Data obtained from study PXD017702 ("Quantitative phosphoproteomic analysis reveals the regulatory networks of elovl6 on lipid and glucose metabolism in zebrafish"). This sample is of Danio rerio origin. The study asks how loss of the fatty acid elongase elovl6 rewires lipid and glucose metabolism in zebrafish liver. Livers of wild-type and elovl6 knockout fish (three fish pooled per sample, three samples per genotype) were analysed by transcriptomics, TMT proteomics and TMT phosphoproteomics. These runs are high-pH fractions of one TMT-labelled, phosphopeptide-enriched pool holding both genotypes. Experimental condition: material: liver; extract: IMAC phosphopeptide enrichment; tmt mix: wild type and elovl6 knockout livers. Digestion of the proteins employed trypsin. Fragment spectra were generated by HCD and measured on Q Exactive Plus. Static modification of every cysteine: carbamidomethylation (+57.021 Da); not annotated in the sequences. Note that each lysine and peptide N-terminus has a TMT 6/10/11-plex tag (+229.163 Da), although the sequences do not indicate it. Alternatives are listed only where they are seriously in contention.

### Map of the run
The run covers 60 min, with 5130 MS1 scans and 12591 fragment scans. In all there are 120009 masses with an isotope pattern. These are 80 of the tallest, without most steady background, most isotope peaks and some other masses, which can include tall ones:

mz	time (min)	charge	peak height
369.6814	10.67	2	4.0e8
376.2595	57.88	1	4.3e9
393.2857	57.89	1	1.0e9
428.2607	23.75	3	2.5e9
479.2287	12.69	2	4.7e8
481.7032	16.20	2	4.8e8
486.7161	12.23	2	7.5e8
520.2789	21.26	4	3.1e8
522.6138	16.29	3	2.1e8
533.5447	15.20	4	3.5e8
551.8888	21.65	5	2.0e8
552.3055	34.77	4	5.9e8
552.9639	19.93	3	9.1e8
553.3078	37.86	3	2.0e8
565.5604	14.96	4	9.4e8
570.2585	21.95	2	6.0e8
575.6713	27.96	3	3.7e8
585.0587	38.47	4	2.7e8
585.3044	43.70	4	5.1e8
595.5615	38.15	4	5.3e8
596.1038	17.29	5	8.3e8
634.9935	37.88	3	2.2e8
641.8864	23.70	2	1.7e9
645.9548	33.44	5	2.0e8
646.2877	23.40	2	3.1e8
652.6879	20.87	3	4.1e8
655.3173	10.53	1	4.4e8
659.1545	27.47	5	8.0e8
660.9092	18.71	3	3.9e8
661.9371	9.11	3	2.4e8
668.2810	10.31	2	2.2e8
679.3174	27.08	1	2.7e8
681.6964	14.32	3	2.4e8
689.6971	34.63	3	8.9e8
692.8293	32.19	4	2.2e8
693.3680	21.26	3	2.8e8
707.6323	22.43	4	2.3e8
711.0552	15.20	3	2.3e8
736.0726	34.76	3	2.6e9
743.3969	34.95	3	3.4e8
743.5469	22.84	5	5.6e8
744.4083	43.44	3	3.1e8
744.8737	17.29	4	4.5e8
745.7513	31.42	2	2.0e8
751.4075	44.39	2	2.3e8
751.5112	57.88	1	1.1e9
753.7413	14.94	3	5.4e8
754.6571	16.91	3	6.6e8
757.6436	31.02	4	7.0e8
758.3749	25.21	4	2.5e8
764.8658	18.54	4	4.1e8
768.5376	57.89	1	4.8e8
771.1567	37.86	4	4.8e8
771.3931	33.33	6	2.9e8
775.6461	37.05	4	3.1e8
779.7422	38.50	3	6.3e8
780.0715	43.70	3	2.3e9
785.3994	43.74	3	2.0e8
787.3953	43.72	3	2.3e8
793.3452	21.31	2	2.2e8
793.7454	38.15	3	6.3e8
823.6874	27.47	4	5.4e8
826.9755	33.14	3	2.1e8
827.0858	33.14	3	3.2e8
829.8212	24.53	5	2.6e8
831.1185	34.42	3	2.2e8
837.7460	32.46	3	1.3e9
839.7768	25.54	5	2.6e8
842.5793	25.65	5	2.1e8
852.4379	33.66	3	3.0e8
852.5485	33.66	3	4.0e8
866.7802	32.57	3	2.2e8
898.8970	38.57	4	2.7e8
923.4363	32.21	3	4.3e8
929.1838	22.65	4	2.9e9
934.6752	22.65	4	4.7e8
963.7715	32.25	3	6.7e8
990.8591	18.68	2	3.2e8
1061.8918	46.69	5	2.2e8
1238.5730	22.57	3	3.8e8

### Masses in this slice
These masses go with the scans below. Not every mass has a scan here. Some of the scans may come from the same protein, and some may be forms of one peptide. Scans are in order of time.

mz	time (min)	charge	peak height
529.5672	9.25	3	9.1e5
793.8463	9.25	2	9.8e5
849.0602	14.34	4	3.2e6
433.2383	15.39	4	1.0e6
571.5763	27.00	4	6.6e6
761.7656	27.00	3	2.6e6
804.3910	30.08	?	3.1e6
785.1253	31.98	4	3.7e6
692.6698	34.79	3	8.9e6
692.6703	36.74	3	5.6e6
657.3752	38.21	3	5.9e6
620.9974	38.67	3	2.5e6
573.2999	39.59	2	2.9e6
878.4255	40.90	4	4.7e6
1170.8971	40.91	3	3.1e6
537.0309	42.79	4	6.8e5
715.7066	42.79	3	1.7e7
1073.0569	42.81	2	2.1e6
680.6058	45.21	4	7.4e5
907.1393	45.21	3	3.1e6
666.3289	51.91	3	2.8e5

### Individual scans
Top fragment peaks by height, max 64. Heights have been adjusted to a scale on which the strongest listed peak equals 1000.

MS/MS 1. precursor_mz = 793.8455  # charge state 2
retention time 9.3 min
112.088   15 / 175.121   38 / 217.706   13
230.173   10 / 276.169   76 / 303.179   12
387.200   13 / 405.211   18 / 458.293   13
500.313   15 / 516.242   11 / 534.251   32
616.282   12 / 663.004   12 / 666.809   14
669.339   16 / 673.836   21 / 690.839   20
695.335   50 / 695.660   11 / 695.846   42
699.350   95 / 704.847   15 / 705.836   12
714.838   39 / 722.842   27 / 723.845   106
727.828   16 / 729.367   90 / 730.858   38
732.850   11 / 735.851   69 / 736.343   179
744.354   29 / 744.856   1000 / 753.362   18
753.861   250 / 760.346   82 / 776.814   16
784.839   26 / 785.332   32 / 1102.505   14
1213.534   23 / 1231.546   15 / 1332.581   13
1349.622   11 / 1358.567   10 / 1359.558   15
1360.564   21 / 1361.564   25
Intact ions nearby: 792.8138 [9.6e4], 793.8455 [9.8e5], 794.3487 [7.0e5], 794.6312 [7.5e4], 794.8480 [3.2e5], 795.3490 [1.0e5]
What each peak is: precursor-H3PO4++ 744.856 | b4-H3PO4 729.367 | y6 760.346 | y2 276.169 | y1 175.121 | precursor-NH3++ 785.332 | y4 534.251 | precursor-H2O++ 784.839 | b8-H3PO4 1213.534 | y3 405.211 | imm R-NH3 112.088 | b2 500.313 | y3-H2O 387.200 | y4-H2O 516.242 | intact tag 230.173
ID: NRCS(+79.97)PEEETR, confident
From: Carnosine N-methyltransferase (carnmt1, A0A8M2BJ21)

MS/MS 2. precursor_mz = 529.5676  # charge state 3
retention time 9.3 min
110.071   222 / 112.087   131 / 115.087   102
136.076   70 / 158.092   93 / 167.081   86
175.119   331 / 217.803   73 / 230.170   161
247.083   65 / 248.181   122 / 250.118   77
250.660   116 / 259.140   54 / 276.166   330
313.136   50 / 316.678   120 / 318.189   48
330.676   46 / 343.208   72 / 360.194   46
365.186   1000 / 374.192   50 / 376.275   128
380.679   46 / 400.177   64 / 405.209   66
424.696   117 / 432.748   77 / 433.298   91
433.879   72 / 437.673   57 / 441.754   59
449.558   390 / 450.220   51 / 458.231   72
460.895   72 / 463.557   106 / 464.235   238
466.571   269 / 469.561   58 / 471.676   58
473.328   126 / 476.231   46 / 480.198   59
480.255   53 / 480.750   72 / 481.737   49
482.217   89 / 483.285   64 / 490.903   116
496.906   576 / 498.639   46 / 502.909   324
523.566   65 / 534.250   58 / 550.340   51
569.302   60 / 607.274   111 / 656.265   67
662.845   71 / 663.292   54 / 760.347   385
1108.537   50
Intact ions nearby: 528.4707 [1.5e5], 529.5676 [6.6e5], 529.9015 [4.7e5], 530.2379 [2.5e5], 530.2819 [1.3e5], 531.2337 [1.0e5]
Same neutral mass as scan 1, at another charge and at about the same time. Recurring here: scan 1's y1, y2, y3, y4 and y6.
What each peak is: b4-H3PO4++ 365.186 | precursor-H3PO4+++ 496.906 | y6 760.347 | y1 175.119 | y2 276.166 | intact tag 230.170 | imm R-NH3 112.087 | b2++ 250.660 | b8-H3PO4++ 607.274 | y1-NH3 158.092 | b8++ 656.265 | y3 405.209 | precursor-H2O+++ 523.566 | b2-NH3 483.285 | y4 534.250 | y2-NH3 259.140 | y5 663.292 | y6++ 380.679 | b3++ 330.676
ID: NRCS(+79.97)PEEETR, confident
From: Carnosine N-methyltransferase (carnmt1, A0A8M2BJ21)

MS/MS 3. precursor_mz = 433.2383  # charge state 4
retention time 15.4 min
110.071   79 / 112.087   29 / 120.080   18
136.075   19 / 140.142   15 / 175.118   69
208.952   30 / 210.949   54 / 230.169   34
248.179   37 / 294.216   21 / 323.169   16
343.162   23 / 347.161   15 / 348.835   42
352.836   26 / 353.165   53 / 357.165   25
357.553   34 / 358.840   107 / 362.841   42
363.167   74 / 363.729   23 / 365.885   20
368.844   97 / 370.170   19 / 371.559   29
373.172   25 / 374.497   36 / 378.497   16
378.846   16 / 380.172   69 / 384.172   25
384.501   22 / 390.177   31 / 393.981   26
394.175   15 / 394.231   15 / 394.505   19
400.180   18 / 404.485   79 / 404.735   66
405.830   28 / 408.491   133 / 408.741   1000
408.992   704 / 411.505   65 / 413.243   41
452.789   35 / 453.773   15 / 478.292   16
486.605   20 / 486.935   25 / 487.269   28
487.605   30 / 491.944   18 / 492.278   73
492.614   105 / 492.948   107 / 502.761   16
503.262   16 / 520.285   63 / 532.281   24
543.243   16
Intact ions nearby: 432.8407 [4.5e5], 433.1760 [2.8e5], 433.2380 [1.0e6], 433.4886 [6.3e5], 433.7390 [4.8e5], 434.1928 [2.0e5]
What each peak is: precursor-H3PO4++++ 408.741 | precursor-H3PO4++++ iso1 408.992 | imm H 110.071 | y1 175.118 | y4 520.285 | intact tag 230.169 | imm R-NH3 112.087 | b1++ 294.216 | imm Y 136.075 | imm F 120.080 | y4-NH3 503.262
ID: KY(+79.97)HSRPTFR, tentative; else KYHS(+79.97)RPTFR, doubtful
Same sequence; the site is what is uncertain.
From: Filamin-B isoform X1 (flnba, A0AC58GU10)

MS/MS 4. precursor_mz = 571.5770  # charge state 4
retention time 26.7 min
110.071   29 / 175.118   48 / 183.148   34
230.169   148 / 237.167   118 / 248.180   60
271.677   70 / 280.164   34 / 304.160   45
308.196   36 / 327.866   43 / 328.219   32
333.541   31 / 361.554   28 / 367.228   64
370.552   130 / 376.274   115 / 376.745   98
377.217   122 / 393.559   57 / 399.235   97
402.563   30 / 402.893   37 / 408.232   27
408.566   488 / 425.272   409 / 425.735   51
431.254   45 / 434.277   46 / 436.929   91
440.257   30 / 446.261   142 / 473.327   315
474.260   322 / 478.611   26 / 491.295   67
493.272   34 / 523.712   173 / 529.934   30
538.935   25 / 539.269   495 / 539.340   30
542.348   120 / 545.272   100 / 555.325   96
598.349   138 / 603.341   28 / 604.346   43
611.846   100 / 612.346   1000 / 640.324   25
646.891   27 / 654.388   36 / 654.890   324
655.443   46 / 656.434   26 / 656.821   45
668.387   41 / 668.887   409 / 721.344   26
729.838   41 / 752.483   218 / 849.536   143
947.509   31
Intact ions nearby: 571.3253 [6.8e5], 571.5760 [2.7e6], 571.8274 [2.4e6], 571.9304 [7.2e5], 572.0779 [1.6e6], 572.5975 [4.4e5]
What each peak is: b7++ 612.346 | b7+++ 408.566 | y6-H3PO4++ 425.272 | b8++ 668.887 | y6++ 474.260 | y2 473.327 | y5-H3PO4 752.483 | intact tag 230.169 | y6-H3PO4 849.536 | b8+++ 446.261 | b6+++ 370.552 | y3-H3PO4 542.348 | y2++ 237.167 | y1 376.274 | y5-H3PO4++ 376.745 | b6++ 555.325 | y3-H3PO4++ 271.677 | b5++ 491.295 | b1 367.228 | y5++ 425.735 | b5+++ 327.866 | int(IPP) 308.196 | y4-H3PO4++ 328.219 | y6 947.509 | imm H 110.071 | b7-H2O++ 603.341 | b9+++ 478.611 | y3 640.324
ID: HAGKEQNIPPIS(+79.97)PK, confident
From: La ribonucleoprotein 4Aa (larp4aa, E9QDP4)

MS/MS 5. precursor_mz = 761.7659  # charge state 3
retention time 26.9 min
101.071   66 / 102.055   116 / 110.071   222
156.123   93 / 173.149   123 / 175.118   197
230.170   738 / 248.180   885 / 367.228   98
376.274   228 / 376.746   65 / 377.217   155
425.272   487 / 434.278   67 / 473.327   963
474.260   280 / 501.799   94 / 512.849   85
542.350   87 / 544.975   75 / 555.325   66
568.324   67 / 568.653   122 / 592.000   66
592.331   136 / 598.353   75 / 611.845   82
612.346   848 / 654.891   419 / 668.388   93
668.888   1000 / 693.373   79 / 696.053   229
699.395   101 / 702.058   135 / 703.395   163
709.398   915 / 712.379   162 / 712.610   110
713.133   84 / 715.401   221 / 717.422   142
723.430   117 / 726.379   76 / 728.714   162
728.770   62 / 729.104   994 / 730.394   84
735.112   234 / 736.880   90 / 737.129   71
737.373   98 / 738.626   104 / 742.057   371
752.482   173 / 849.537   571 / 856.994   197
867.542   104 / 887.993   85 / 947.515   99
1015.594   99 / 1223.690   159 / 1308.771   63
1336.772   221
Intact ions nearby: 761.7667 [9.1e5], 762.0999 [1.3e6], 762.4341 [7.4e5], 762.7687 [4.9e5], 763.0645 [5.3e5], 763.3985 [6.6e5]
Same neutral mass as scan 4, at another charge and at about the same time. The peaks in common include that scan's b1, b6++, b7++, b8++, y1, y2, y6 and y6++.
What each peak is: b8++ 668.888 | precursor-H3PO4+++ 729.104 | y2 473.327 | b7++ 612.346 | intact tag 230.170 | y6-H3PO4 849.537 | y6-H3PO4++ 425.272 | y6++ 474.260 | y1 376.274 | imm H 110.071 | b8 1336.772 | b12-H3PO4++ 856.994 | y5-H3PO4 752.482 | b7 1223.690 | imm E 102.055 | y6 947.515 | b1 367.228 | y3-H3PO4 542.350 | imm Q 101.071 | b6++ 555.325 | y5-H3PO4++ 376.746 | a8 1308.771
ID: HAGKEQNIPPIS(+79.97)PK, confident
From: La ribonucleoprotein 4Aa (larp4aa, E9QDP4)

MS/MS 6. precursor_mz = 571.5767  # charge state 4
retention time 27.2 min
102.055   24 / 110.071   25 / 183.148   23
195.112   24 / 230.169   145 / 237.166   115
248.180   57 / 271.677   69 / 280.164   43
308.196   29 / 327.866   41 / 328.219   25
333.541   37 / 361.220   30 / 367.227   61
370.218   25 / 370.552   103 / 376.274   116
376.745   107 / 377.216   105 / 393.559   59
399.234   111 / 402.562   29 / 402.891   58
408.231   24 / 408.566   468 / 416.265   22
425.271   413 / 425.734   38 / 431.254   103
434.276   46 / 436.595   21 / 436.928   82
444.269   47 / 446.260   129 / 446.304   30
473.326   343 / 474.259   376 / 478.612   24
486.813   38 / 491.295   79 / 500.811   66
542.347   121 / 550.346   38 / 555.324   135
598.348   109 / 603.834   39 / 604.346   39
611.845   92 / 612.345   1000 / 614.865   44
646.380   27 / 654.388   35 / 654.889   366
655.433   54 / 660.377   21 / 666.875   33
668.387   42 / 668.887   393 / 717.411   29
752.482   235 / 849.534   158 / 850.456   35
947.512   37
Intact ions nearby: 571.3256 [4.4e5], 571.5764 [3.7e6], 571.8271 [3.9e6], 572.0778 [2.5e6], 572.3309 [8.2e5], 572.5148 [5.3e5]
The same precursor as scan 4. The peaks in common include scan 4's b8+++, b9+++, y1, y2, y2++, y5++, y6 and y6++.
What each peak is: b7++ 612.345 | b7+++ 408.566 | y6-H3PO4++ 425.271 | b8++ 668.887 | y6++ 474.259 | y2 473.326 | y5-H3PO4 752.482 | y6-H3PO4 849.534 | intact tag 230.169 | b6++ 555.324 | b8+++ 446.260 | y3-H3PO4 542.347 | y1 376.274 | y2++ 237.166 | y5-H3PO4++ 376.745 | b6+++ 370.552 | b5++ 491.295 | y3-H3PO4++ 271.677 | b1 367.227 | y4-H3PO4 655.433 | b5+++ 327.866 | b7-NH3++ 603.834 | y5++ 425.734 | y6 947.512 | y5 850.456 | b9++ 717.411 | int(IPP) 308.196 | imm H 110.071 | y4-H3PO4++ 328.219 | b9+++ 478.612 | imm E 102.055 | int(PP) 195.112 | b8-NH3++ 660.377
ID: HAGKEQNIPPIS(+79.97)PK, confident
From: La ribonucleoprotein 4Aa (larp4aa, E9QDP4)

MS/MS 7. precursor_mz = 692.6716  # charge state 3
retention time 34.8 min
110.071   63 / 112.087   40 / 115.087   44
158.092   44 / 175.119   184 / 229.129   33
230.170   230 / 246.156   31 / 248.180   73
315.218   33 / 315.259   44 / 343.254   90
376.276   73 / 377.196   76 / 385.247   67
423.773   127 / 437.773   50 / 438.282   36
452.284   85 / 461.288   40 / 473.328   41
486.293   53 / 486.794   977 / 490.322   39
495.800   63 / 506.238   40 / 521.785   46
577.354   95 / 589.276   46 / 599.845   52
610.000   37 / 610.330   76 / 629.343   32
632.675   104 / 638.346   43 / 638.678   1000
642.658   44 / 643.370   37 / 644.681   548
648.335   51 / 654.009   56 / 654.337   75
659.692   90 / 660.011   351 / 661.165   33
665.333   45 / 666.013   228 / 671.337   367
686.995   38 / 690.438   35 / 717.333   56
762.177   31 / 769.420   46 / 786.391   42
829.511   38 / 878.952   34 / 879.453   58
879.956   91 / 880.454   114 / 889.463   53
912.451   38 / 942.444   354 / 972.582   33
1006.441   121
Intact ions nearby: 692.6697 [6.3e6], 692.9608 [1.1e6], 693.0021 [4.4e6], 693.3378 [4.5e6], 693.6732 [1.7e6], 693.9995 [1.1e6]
What each peak is: b7-H3PO4++ 486.794 | precursor-CH4SO+++ 671.337 | b14-H2O++ 942.444 | precursor-H3PO4+++ 660.011 | intact tag 230.170 | y1 175.119 | b5++ 423.773 | y8 1006.441 | b3 577.354 | b1 343.254 | b6++ 452.284 | y3 377.196 | y6-CH4SO 717.333 | b9++ 648.335 | y5-CH4SO 589.276 | y1-NH3 158.092 | a1 315.259 | imm R-NH3 112.087 | y4 506.238 | b2 490.322 | precursor-NH3+++ 686.995 | b5-NH3 829.511 | b4 690.438 | y2-NH3 229.129 | b7-H3PO4 972.582 | y2 246.156
ID: IFSIRGS(+79.97)PQQM(+15.99)EMAR, confident
From: Far upstream element-binding protein 3 isoform X1 (fubp3, A0AC58JIU8)

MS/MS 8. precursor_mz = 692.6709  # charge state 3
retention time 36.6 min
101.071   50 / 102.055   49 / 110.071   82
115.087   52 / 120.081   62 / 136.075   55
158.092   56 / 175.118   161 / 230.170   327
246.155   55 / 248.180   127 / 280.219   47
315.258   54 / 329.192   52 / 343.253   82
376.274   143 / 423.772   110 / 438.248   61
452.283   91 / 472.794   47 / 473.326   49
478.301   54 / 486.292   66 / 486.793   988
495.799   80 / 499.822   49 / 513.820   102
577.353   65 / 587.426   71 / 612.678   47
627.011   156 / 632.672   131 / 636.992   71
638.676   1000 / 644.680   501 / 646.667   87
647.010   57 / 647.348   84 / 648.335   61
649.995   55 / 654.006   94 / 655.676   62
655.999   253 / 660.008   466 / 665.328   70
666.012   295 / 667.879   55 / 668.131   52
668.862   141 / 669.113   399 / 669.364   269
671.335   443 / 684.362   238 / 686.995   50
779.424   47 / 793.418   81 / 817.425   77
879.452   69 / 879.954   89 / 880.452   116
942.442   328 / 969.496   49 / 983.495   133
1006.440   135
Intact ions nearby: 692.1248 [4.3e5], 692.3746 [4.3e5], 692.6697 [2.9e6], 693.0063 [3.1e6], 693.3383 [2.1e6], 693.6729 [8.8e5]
Same precursor as scan 7, but 2 min later. A modification may sit on another residue here, which would move the fragments between the two sites. Shared peaks include scan 7's b1, b3, b5++, b6++, b9++, y1, y2 and y8.
What each peak is: b7-H3PO4++ 486.793 | precursor-H3PO4+++ 660.008 | precursor-CH4SO+++ 671.335 | b14-H2O++ 942.442 | intact tag 230.170 | y1 175.118 | y8 1006.440 | b5++ 423.772 | b6++ 452.283 | b1 343.253 | b12-H3PO4++ 793.418 | b3 577.353 | imm F 120.081 | b9++ 648.335 | y1-NH3 158.092 | y2 246.155 | a1 315.258 | y3-CH4SO 329.192 | precursor-NH3+++ 686.995 | imm Q 101.071 | imm E 102.055
ID: IFSIRGS(+79.97)PQQMEM(+15.99)AR, leaning; else IFSIRGS(+79.97)PQQM(+15.99)EMAR, doubtful
Same sequence; the site is what is uncertain.
From: Far upstream element-binding protein 3 isoform X1 (fubp3, A0AC58JIU8)

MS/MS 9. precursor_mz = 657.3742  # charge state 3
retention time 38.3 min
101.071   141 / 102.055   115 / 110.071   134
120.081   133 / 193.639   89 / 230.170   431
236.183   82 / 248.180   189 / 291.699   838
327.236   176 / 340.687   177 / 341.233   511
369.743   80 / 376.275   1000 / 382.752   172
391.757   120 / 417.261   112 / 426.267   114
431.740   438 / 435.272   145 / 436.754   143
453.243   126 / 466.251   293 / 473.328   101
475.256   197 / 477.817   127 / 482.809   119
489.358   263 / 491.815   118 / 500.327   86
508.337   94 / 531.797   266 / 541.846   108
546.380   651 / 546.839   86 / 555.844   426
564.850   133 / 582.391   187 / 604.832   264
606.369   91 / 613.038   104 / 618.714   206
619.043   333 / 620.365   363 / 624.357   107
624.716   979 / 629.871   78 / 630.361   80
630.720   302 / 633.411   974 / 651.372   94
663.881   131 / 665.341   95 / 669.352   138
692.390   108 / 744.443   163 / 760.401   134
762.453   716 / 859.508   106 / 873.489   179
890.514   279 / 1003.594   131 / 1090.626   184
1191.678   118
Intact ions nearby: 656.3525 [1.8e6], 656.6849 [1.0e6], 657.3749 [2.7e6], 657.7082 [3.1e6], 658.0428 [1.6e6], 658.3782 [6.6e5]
What each peak is: y1 376.275 | precursor-H3PO4+++ 624.716 | y4 633.411 | b3-H3PO4++ 291.699 | y5 762.453 | y3 546.380 | b4-H3PO4++ 341.233 | b5-H2O++ 431.740 | intact tag 230.170 | b8-H3PO4++ 555.844 | b9-H3PO4++ 620.365 | y6 890.514 | b7-H2O++ 531.797 | b8++ 604.832 | y2 489.358 | b6-H2O++ 475.256 | b3-H3PO4 582.391 | y8 1090.626 | y6-NH3 873.489 | b3++ 340.687 | y5-H2O 744.443 | b6-H3PO4++ 435.272 | y6-H2O++ 436.754 | imm Q 101.071 | b9++ 669.352 | b10-H3PO4++ 663.881 | y7 1003.594 | b5-H3PO4++ 391.757 | b7-H3PO4++ 491.815 | y9 1191.678 | imm E 102.055 | b11-H3PO4++ 692.390 | precursor-H2O+++ 651.372 | b1++ 193.639
ID: RLT(+79.97)VTSLQESGLK, confident
From: Filamin-B isoform X1 (flnba, A0AC58GU10)

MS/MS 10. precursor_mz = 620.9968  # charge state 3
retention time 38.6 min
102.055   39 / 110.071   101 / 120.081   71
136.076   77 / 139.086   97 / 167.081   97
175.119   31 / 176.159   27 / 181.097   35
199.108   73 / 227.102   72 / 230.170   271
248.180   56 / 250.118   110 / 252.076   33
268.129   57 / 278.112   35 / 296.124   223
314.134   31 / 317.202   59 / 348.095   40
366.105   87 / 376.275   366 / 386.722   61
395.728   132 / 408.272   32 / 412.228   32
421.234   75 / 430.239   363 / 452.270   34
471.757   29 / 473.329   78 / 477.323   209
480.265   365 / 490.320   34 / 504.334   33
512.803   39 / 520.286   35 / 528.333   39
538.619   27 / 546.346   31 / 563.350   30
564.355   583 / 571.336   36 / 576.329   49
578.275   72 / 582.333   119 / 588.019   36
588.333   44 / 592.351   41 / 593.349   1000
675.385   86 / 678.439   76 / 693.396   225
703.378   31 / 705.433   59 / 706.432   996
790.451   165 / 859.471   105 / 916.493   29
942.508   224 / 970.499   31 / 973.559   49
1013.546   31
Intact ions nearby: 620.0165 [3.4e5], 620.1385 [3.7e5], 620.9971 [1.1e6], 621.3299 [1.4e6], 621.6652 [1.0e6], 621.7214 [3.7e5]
What each peak is: b3 593.349 | b4 706.432 | y3 564.355 | y1 376.275 | b2 480.265 | y6-H3PO4++ 430.239 | intact tag 230.170 | y4 693.396 | int(PES-H2O) 296.124 | y2 477.323 | y5 790.451 | y5++ 395.728 | y6-H3PO4 859.471 | int(PTS(+79.97)) 366.105 | y4-H2O 675.385 | imm Y 136.076 | a4 678.439 | int(PT) 199.108 | y8++ 578.275 | int(PE) 227.102 | y5-H2O++ 386.722 | b1 317.202 | b7-H3PO4 973.559 | precursor-H3PO4+++ 588.333 | int(PTS(+79.97)-H2O) 348.095 | imm E 102.055 | int(PT-H2O) 181.097 | a2 452.270 | int(PES) 314.134 | y3-H2O 546.346
ID: SYIIPTS(+79.97)PESTK, fairly confident
From: Zinc finger protein 280C isoform X1 (znf280d, A0A8M2BDY8)

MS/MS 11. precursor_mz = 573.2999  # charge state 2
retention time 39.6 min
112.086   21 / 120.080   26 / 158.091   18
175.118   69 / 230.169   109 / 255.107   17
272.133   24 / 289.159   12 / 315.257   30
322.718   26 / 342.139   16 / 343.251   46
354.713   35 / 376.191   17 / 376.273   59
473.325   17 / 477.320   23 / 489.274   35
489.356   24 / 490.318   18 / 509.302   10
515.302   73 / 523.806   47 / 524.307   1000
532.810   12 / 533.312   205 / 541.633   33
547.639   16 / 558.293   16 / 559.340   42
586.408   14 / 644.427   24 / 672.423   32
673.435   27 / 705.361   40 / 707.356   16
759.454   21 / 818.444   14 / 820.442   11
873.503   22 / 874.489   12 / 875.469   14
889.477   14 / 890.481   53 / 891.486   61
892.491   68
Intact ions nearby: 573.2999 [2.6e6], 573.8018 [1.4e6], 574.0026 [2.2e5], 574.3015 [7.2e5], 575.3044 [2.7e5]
What each peak is: precursor-H3PO4++ 524.307 | intact tag 230.169 | y1 175.118 | b1 343.251 | b3-H3PO4 559.340 | y6-H3PO4 705.361 | y4 489.274 | b4-H3PO4 672.423 | a1 315.257 | imm F 120.080 | y2-NH3 272.133 | b6-H3PO4 873.503 | b5-H3PO4 759.454 | imm R-NH3 112.086 | b2 490.318 | y1-NH3 158.091 | y3 376.191 | y5-H3PO4 558.293 | y2 289.159
ID: LFS(+79.97)ISNR, confident
From: G-protein coupled receptor 161 (gpr161, Q90X46)

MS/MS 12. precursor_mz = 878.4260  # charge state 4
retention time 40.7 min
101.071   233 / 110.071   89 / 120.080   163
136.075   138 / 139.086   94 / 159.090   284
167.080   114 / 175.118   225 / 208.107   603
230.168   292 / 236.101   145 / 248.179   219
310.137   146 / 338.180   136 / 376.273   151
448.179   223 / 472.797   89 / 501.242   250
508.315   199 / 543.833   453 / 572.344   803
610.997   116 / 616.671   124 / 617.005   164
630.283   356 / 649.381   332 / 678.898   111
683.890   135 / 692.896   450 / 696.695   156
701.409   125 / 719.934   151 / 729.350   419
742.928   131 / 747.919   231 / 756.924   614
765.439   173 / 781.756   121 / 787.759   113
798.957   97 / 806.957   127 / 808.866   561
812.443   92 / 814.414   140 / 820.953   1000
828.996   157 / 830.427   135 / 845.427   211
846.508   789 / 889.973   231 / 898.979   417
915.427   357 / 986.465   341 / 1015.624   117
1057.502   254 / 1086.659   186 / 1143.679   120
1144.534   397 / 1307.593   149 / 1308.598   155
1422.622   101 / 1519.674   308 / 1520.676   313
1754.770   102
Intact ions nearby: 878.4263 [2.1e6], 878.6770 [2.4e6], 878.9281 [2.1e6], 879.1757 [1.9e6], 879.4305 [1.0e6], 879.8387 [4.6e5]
What each peak is: b12++ 820.953 | b7++ 572.344 | b11++ 756.924 | y13++ 808.866 | b6++ 543.833 | b10++ 692.896 | y5 729.350 | b14-H3PO4++ 898.979 | y9 1144.534 | y6 915.427 | y4 630.283 | y7 986.465 | b9++ 649.381 | y12 iso1 1520.676 | y12 1519.674 | intact tag 230.168 | imm W 159.090 | y8 1057.502 | y3 501.242 | imm Q 101.071 | b11-H2O++ 747.919 | y1 175.118 | b5++ 508.315 | b6 1086.659 | y10 iso1 1308.598 | y10 1307.593 | int(PPD) 310.137 | imm Y 136.075 | y2 338.180 | b10-H2O++ 683.890 | b7 1143.679 | b5 1015.624 | y11 1422.622 | b12-NH3++ 812.443 | b4++ 472.797
ID: KQTQAAGPGSQQSS(+79.97)PPDYSAAWVEYYR, fairly confident; else KQTQAAGPGSQQS(+79.97)SPPDYSAAWVEYYR, doubtful
Same sequence; the site is what is uncertain.
From: Far upstream element-binding protein 3 isoform X1 (fubp3, A0AC58JIU8)

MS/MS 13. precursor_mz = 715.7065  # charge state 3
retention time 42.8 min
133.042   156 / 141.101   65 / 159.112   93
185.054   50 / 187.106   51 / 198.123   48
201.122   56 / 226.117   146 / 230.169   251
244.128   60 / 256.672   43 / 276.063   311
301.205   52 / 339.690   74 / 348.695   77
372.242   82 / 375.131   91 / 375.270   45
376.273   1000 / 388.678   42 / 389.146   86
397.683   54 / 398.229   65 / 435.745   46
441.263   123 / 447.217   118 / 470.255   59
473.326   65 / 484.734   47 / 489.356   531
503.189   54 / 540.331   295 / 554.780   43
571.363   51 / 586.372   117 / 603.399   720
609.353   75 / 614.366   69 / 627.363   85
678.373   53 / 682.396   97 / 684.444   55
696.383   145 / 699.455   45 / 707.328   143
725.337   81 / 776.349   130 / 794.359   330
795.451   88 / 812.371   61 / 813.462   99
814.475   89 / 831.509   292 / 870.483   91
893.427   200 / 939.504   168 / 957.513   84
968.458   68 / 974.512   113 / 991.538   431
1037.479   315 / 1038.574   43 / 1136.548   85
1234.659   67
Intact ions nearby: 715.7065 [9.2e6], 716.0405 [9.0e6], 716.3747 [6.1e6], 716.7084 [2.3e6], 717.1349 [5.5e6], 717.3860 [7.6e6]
What each peak is: y1 376.273 | y3 603.399 | y2 489.356 | y6 991.538 | b6-H2O 794.359 | b9-H2O 1037.479 | int(CD) 276.063 | b4-H3PO4 540.331 | y5 831.509 | intact tag 230.169 | b7-H2O 893.427 | imm C(cam) 133.042 | int(SVG-H2O) 226.117 | b5-H2O 707.328 | b3-H3PO4 441.263 | y3-NH3 586.372 | y6-NH3 974.512 | b7-H3PO4 813.462 | int(VS-CO) 159.112 | int(VCD) 375.131 | b8-H3PO4 870.483 | y5-NH3 814.475 | int(CDL) 389.146 | b5-H3PO4 627.363 | b10-H2O 1136.548 | b9-H3PO4 957.513 | b2 372.242 | b5 725.337 | b8 968.458 | y9 1234.659 | b6 812.371 | int(SVG) 244.128 | int(CDLN) 503.189 | b1 301.205 | int(VS) 187.106 | y4-NH3 699.455
ID: AAS(+79.97)VSSVGSVCDLNLK, confident
From: Filamin-B isoform X1 (flnba, A0AC58GU10)

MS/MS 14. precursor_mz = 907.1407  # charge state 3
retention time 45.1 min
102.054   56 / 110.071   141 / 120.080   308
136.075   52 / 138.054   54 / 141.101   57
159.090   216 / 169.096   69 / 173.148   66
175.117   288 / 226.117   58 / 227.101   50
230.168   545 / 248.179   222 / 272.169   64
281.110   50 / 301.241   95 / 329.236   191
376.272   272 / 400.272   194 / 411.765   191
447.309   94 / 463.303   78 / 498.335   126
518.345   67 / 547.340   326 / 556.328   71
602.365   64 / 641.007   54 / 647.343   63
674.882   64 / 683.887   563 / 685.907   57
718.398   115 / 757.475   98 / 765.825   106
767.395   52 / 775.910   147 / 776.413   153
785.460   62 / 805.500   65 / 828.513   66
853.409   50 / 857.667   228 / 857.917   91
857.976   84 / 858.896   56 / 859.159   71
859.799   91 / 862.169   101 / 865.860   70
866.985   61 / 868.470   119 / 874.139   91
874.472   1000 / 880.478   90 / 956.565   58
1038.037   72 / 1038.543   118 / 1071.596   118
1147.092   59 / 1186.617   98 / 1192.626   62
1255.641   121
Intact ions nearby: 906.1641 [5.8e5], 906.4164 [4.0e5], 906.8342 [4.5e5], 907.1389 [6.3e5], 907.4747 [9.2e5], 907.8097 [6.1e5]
What each peak is: precursor-H3PO4+++ 874.472 | y13++ 683.887 | intact tag 230.168 | b3 547.340 | imm F 120.080 | y1 175.117 | b2 400.272 | b1 329.236 | y7++ 411.765 | y15-H3PO4++ iso1 776.413 | y15-H3PO4++ 775.910 | y4 498.335 | b10-H3PO4 1255.641 | b8 1071.596 | y20-H3PO4++ iso1 1038.543 | y14-H3PO4++ 718.398 | b9 1186.617 | b5 757.475 | a1 301.241 | y20-H3PO4++ 1038.037 | y10++ 556.328 | int(PA) 169.096 | b6 828.513 | y7-NH3 805.500 | y13-H2O++ 674.882 | y22-H3PO4++ 1147.092 | b7 956.565 | int(PA-CO) 141.101
ID: VAFPLAQDDS(+79.97)PGTSTTPARPLLR, fairly confident
From: Nuclear pore complex protein (nup107, Q5RGI2)

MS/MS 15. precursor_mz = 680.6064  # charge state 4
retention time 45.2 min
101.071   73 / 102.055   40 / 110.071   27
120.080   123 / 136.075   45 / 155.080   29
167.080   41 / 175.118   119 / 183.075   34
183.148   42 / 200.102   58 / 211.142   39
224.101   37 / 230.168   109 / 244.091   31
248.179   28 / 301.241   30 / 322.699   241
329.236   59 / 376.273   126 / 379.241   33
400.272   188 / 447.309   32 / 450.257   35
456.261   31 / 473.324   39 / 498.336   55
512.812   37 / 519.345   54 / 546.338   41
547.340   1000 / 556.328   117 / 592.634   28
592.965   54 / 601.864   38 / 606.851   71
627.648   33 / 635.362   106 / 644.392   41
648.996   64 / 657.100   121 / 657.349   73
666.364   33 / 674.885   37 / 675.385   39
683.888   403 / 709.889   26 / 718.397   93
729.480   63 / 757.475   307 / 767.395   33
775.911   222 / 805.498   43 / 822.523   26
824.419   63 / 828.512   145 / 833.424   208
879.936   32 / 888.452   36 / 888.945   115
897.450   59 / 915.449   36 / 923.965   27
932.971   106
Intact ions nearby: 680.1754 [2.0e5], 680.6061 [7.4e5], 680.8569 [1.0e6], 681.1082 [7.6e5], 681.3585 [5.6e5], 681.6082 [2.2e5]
Same neutral mass as scan 14, in a different charge state and at about the same time. Recurring here: scan 14's b2, b3, b5, b6, y1, y4, y10++ and y13++.
What each peak is: b3 547.340 | y13++ 683.888 | b5 757.475 | y15-H3PO4++ 775.911 | y16-H3PO4++ 833.424 | b2 400.272 | b6 828.512 | imm F 120.080 | y1 175.118 | y10++ 556.328 | intact tag 230.168 | y18-H3PO4++ 932.971 | y12++ 635.362 | y14-H3PO4++ 718.397 | imm Q 101.071 | y11++ 606.851 | a5 729.480 | y17-H3PO4++ 897.450 | b1 329.236 | int(AQ) 200.102 | y4 498.336 | a3 519.345 | y7-NH3 805.498 | int(PL-CO) 183.148 | b4 644.392 | y13-H2O++ iso1 675.385 | int(PL) 211.142 | y9++ 512.812 | y13-H2O++ 674.885 | y13+++ 456.261 | int(QD) 244.091 | a1 301.241 | int(PG) 155.080 | y7 822.523
ID: VAFPLAQDDS(+79.97)PGTSTTPARPLLR, confident
From: Nuclear pore complex protein (nup107, Q5RGI2)

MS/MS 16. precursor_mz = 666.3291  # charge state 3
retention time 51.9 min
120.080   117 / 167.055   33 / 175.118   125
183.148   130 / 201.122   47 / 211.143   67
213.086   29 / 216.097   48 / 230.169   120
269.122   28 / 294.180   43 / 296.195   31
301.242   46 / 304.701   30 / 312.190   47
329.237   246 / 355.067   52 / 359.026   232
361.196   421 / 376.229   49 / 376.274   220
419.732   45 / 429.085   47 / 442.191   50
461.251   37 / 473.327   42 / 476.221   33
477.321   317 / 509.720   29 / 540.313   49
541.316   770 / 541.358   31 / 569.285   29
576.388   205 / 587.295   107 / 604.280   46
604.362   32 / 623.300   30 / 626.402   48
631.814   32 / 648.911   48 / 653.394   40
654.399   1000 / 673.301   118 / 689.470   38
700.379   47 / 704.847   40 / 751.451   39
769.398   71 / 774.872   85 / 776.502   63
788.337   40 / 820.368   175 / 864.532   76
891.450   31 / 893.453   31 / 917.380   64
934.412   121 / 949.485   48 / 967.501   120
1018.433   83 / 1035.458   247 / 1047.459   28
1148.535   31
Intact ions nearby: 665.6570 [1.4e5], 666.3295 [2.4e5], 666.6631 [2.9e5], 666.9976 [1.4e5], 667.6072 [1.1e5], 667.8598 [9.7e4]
What each peak is: b4 654.399 | b3 541.316 | y2 361.196 | y8-H3PO4 1035.458 | b1 329.237 | y6-H3PO4 820.368 | int(LP-CO) 183.148 | y1 175.118 | y7-H3PO4 934.412 | intact tag 230.169 | y5-H3PO4 673.301 | imm F 120.080 | b6 864.532 | int(LP) 211.143 | int(TN) 216.097 | a4 626.402 | int(PIT) 312.190 | a1 301.242 | y4 604.280 | int(PIT-H2O) 294.180 | b5 751.451 | y3 476.221 | y9-H3PO4 1148.535 | y10-H3PO4++ 623.300 | int(PD) 213.086
ID: VPDLPITNFS(+79.97)QDWR, confident
From: Filamin-B isoform X1 (flnba, A0AC58GU10)

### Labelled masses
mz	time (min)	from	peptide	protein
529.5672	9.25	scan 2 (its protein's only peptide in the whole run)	NRCS(+79.97)PEEETR	carnmt1 (rests on one peptide)
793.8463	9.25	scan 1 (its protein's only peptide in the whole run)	NRCS(+79.97)PEEETR	carnmt1 (rests on one peptide)
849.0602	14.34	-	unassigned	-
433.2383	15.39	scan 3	KY(+79.97)HSRPTFR (site uncertain)	flnba
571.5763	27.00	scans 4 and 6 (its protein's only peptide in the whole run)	HAGKEQNIPPIS(+79.97)PK	larp4aa (rests on one peptide)
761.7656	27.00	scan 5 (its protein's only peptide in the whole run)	HAGKEQNIPPIS(+79.97)PK	larp4aa (rests on one peptide)
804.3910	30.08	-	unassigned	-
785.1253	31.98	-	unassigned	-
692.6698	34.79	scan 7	IFSIRGS(+79.97)PQQM(+15.99)EMAR	fubp3
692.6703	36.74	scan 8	IFSIRGS(+79.97)PQQMEM(+15.99)AR (site uncertain)	fubp3
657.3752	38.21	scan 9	RLT(+79.97)VTSLQESGLK	flnba
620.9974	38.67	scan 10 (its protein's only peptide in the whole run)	SYIIPTS(+79.97)PESTK	znf280d (rests on one peptide)
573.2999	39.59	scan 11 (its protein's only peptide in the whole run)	LFS(+79.97)ISNR	gpr161 (rests on one peptide)
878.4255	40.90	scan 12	KQTQAAGPGSQQSS(+79.97)PPDYSAAWVEYYR (site uncertain)	fubp3
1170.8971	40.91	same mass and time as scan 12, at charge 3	KQTQAAGPGSQQSS(+79.97)PPDYSAAWVEYYR (site uncertain)	fubp3
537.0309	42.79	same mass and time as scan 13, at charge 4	AAS(+79.97)VSSVGSVCDLNLK	flnba
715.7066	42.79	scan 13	AAS(+79.97)VSSVGSVCDLNLK	flnba
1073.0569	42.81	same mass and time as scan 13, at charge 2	AAS(+79.97)VSSVGSVCDLNLK	flnba
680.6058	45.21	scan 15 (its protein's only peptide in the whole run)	VAFPLAQDDS(+79.97)PGTSTTPARPLLR	nup107 (rests on one peptide)
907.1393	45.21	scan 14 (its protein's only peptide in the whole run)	VAFPLAQDDS(+79.97)PGTSTTPARPLLR	nup107 (rests on one peptide)
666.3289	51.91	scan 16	VPDLPITNFS(+79.97)QDWR	flnba

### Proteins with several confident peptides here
- Scans 3, 9, 13 and 16: 4 peptides of Filamin-B isoform X1 (flnba, A0AC58GU10). These scans cover residues 65-73, 153-166, 2106-2121 and 2290-2302 of its 2592 residues.
- Scans 7, 8 and 12: 2 peptides of Far upstream element-binding protein 3 isoform X1 (fubp3, A0AC58JIU8). These scans cover residues 409-423 and 527-553 of its 643 residues.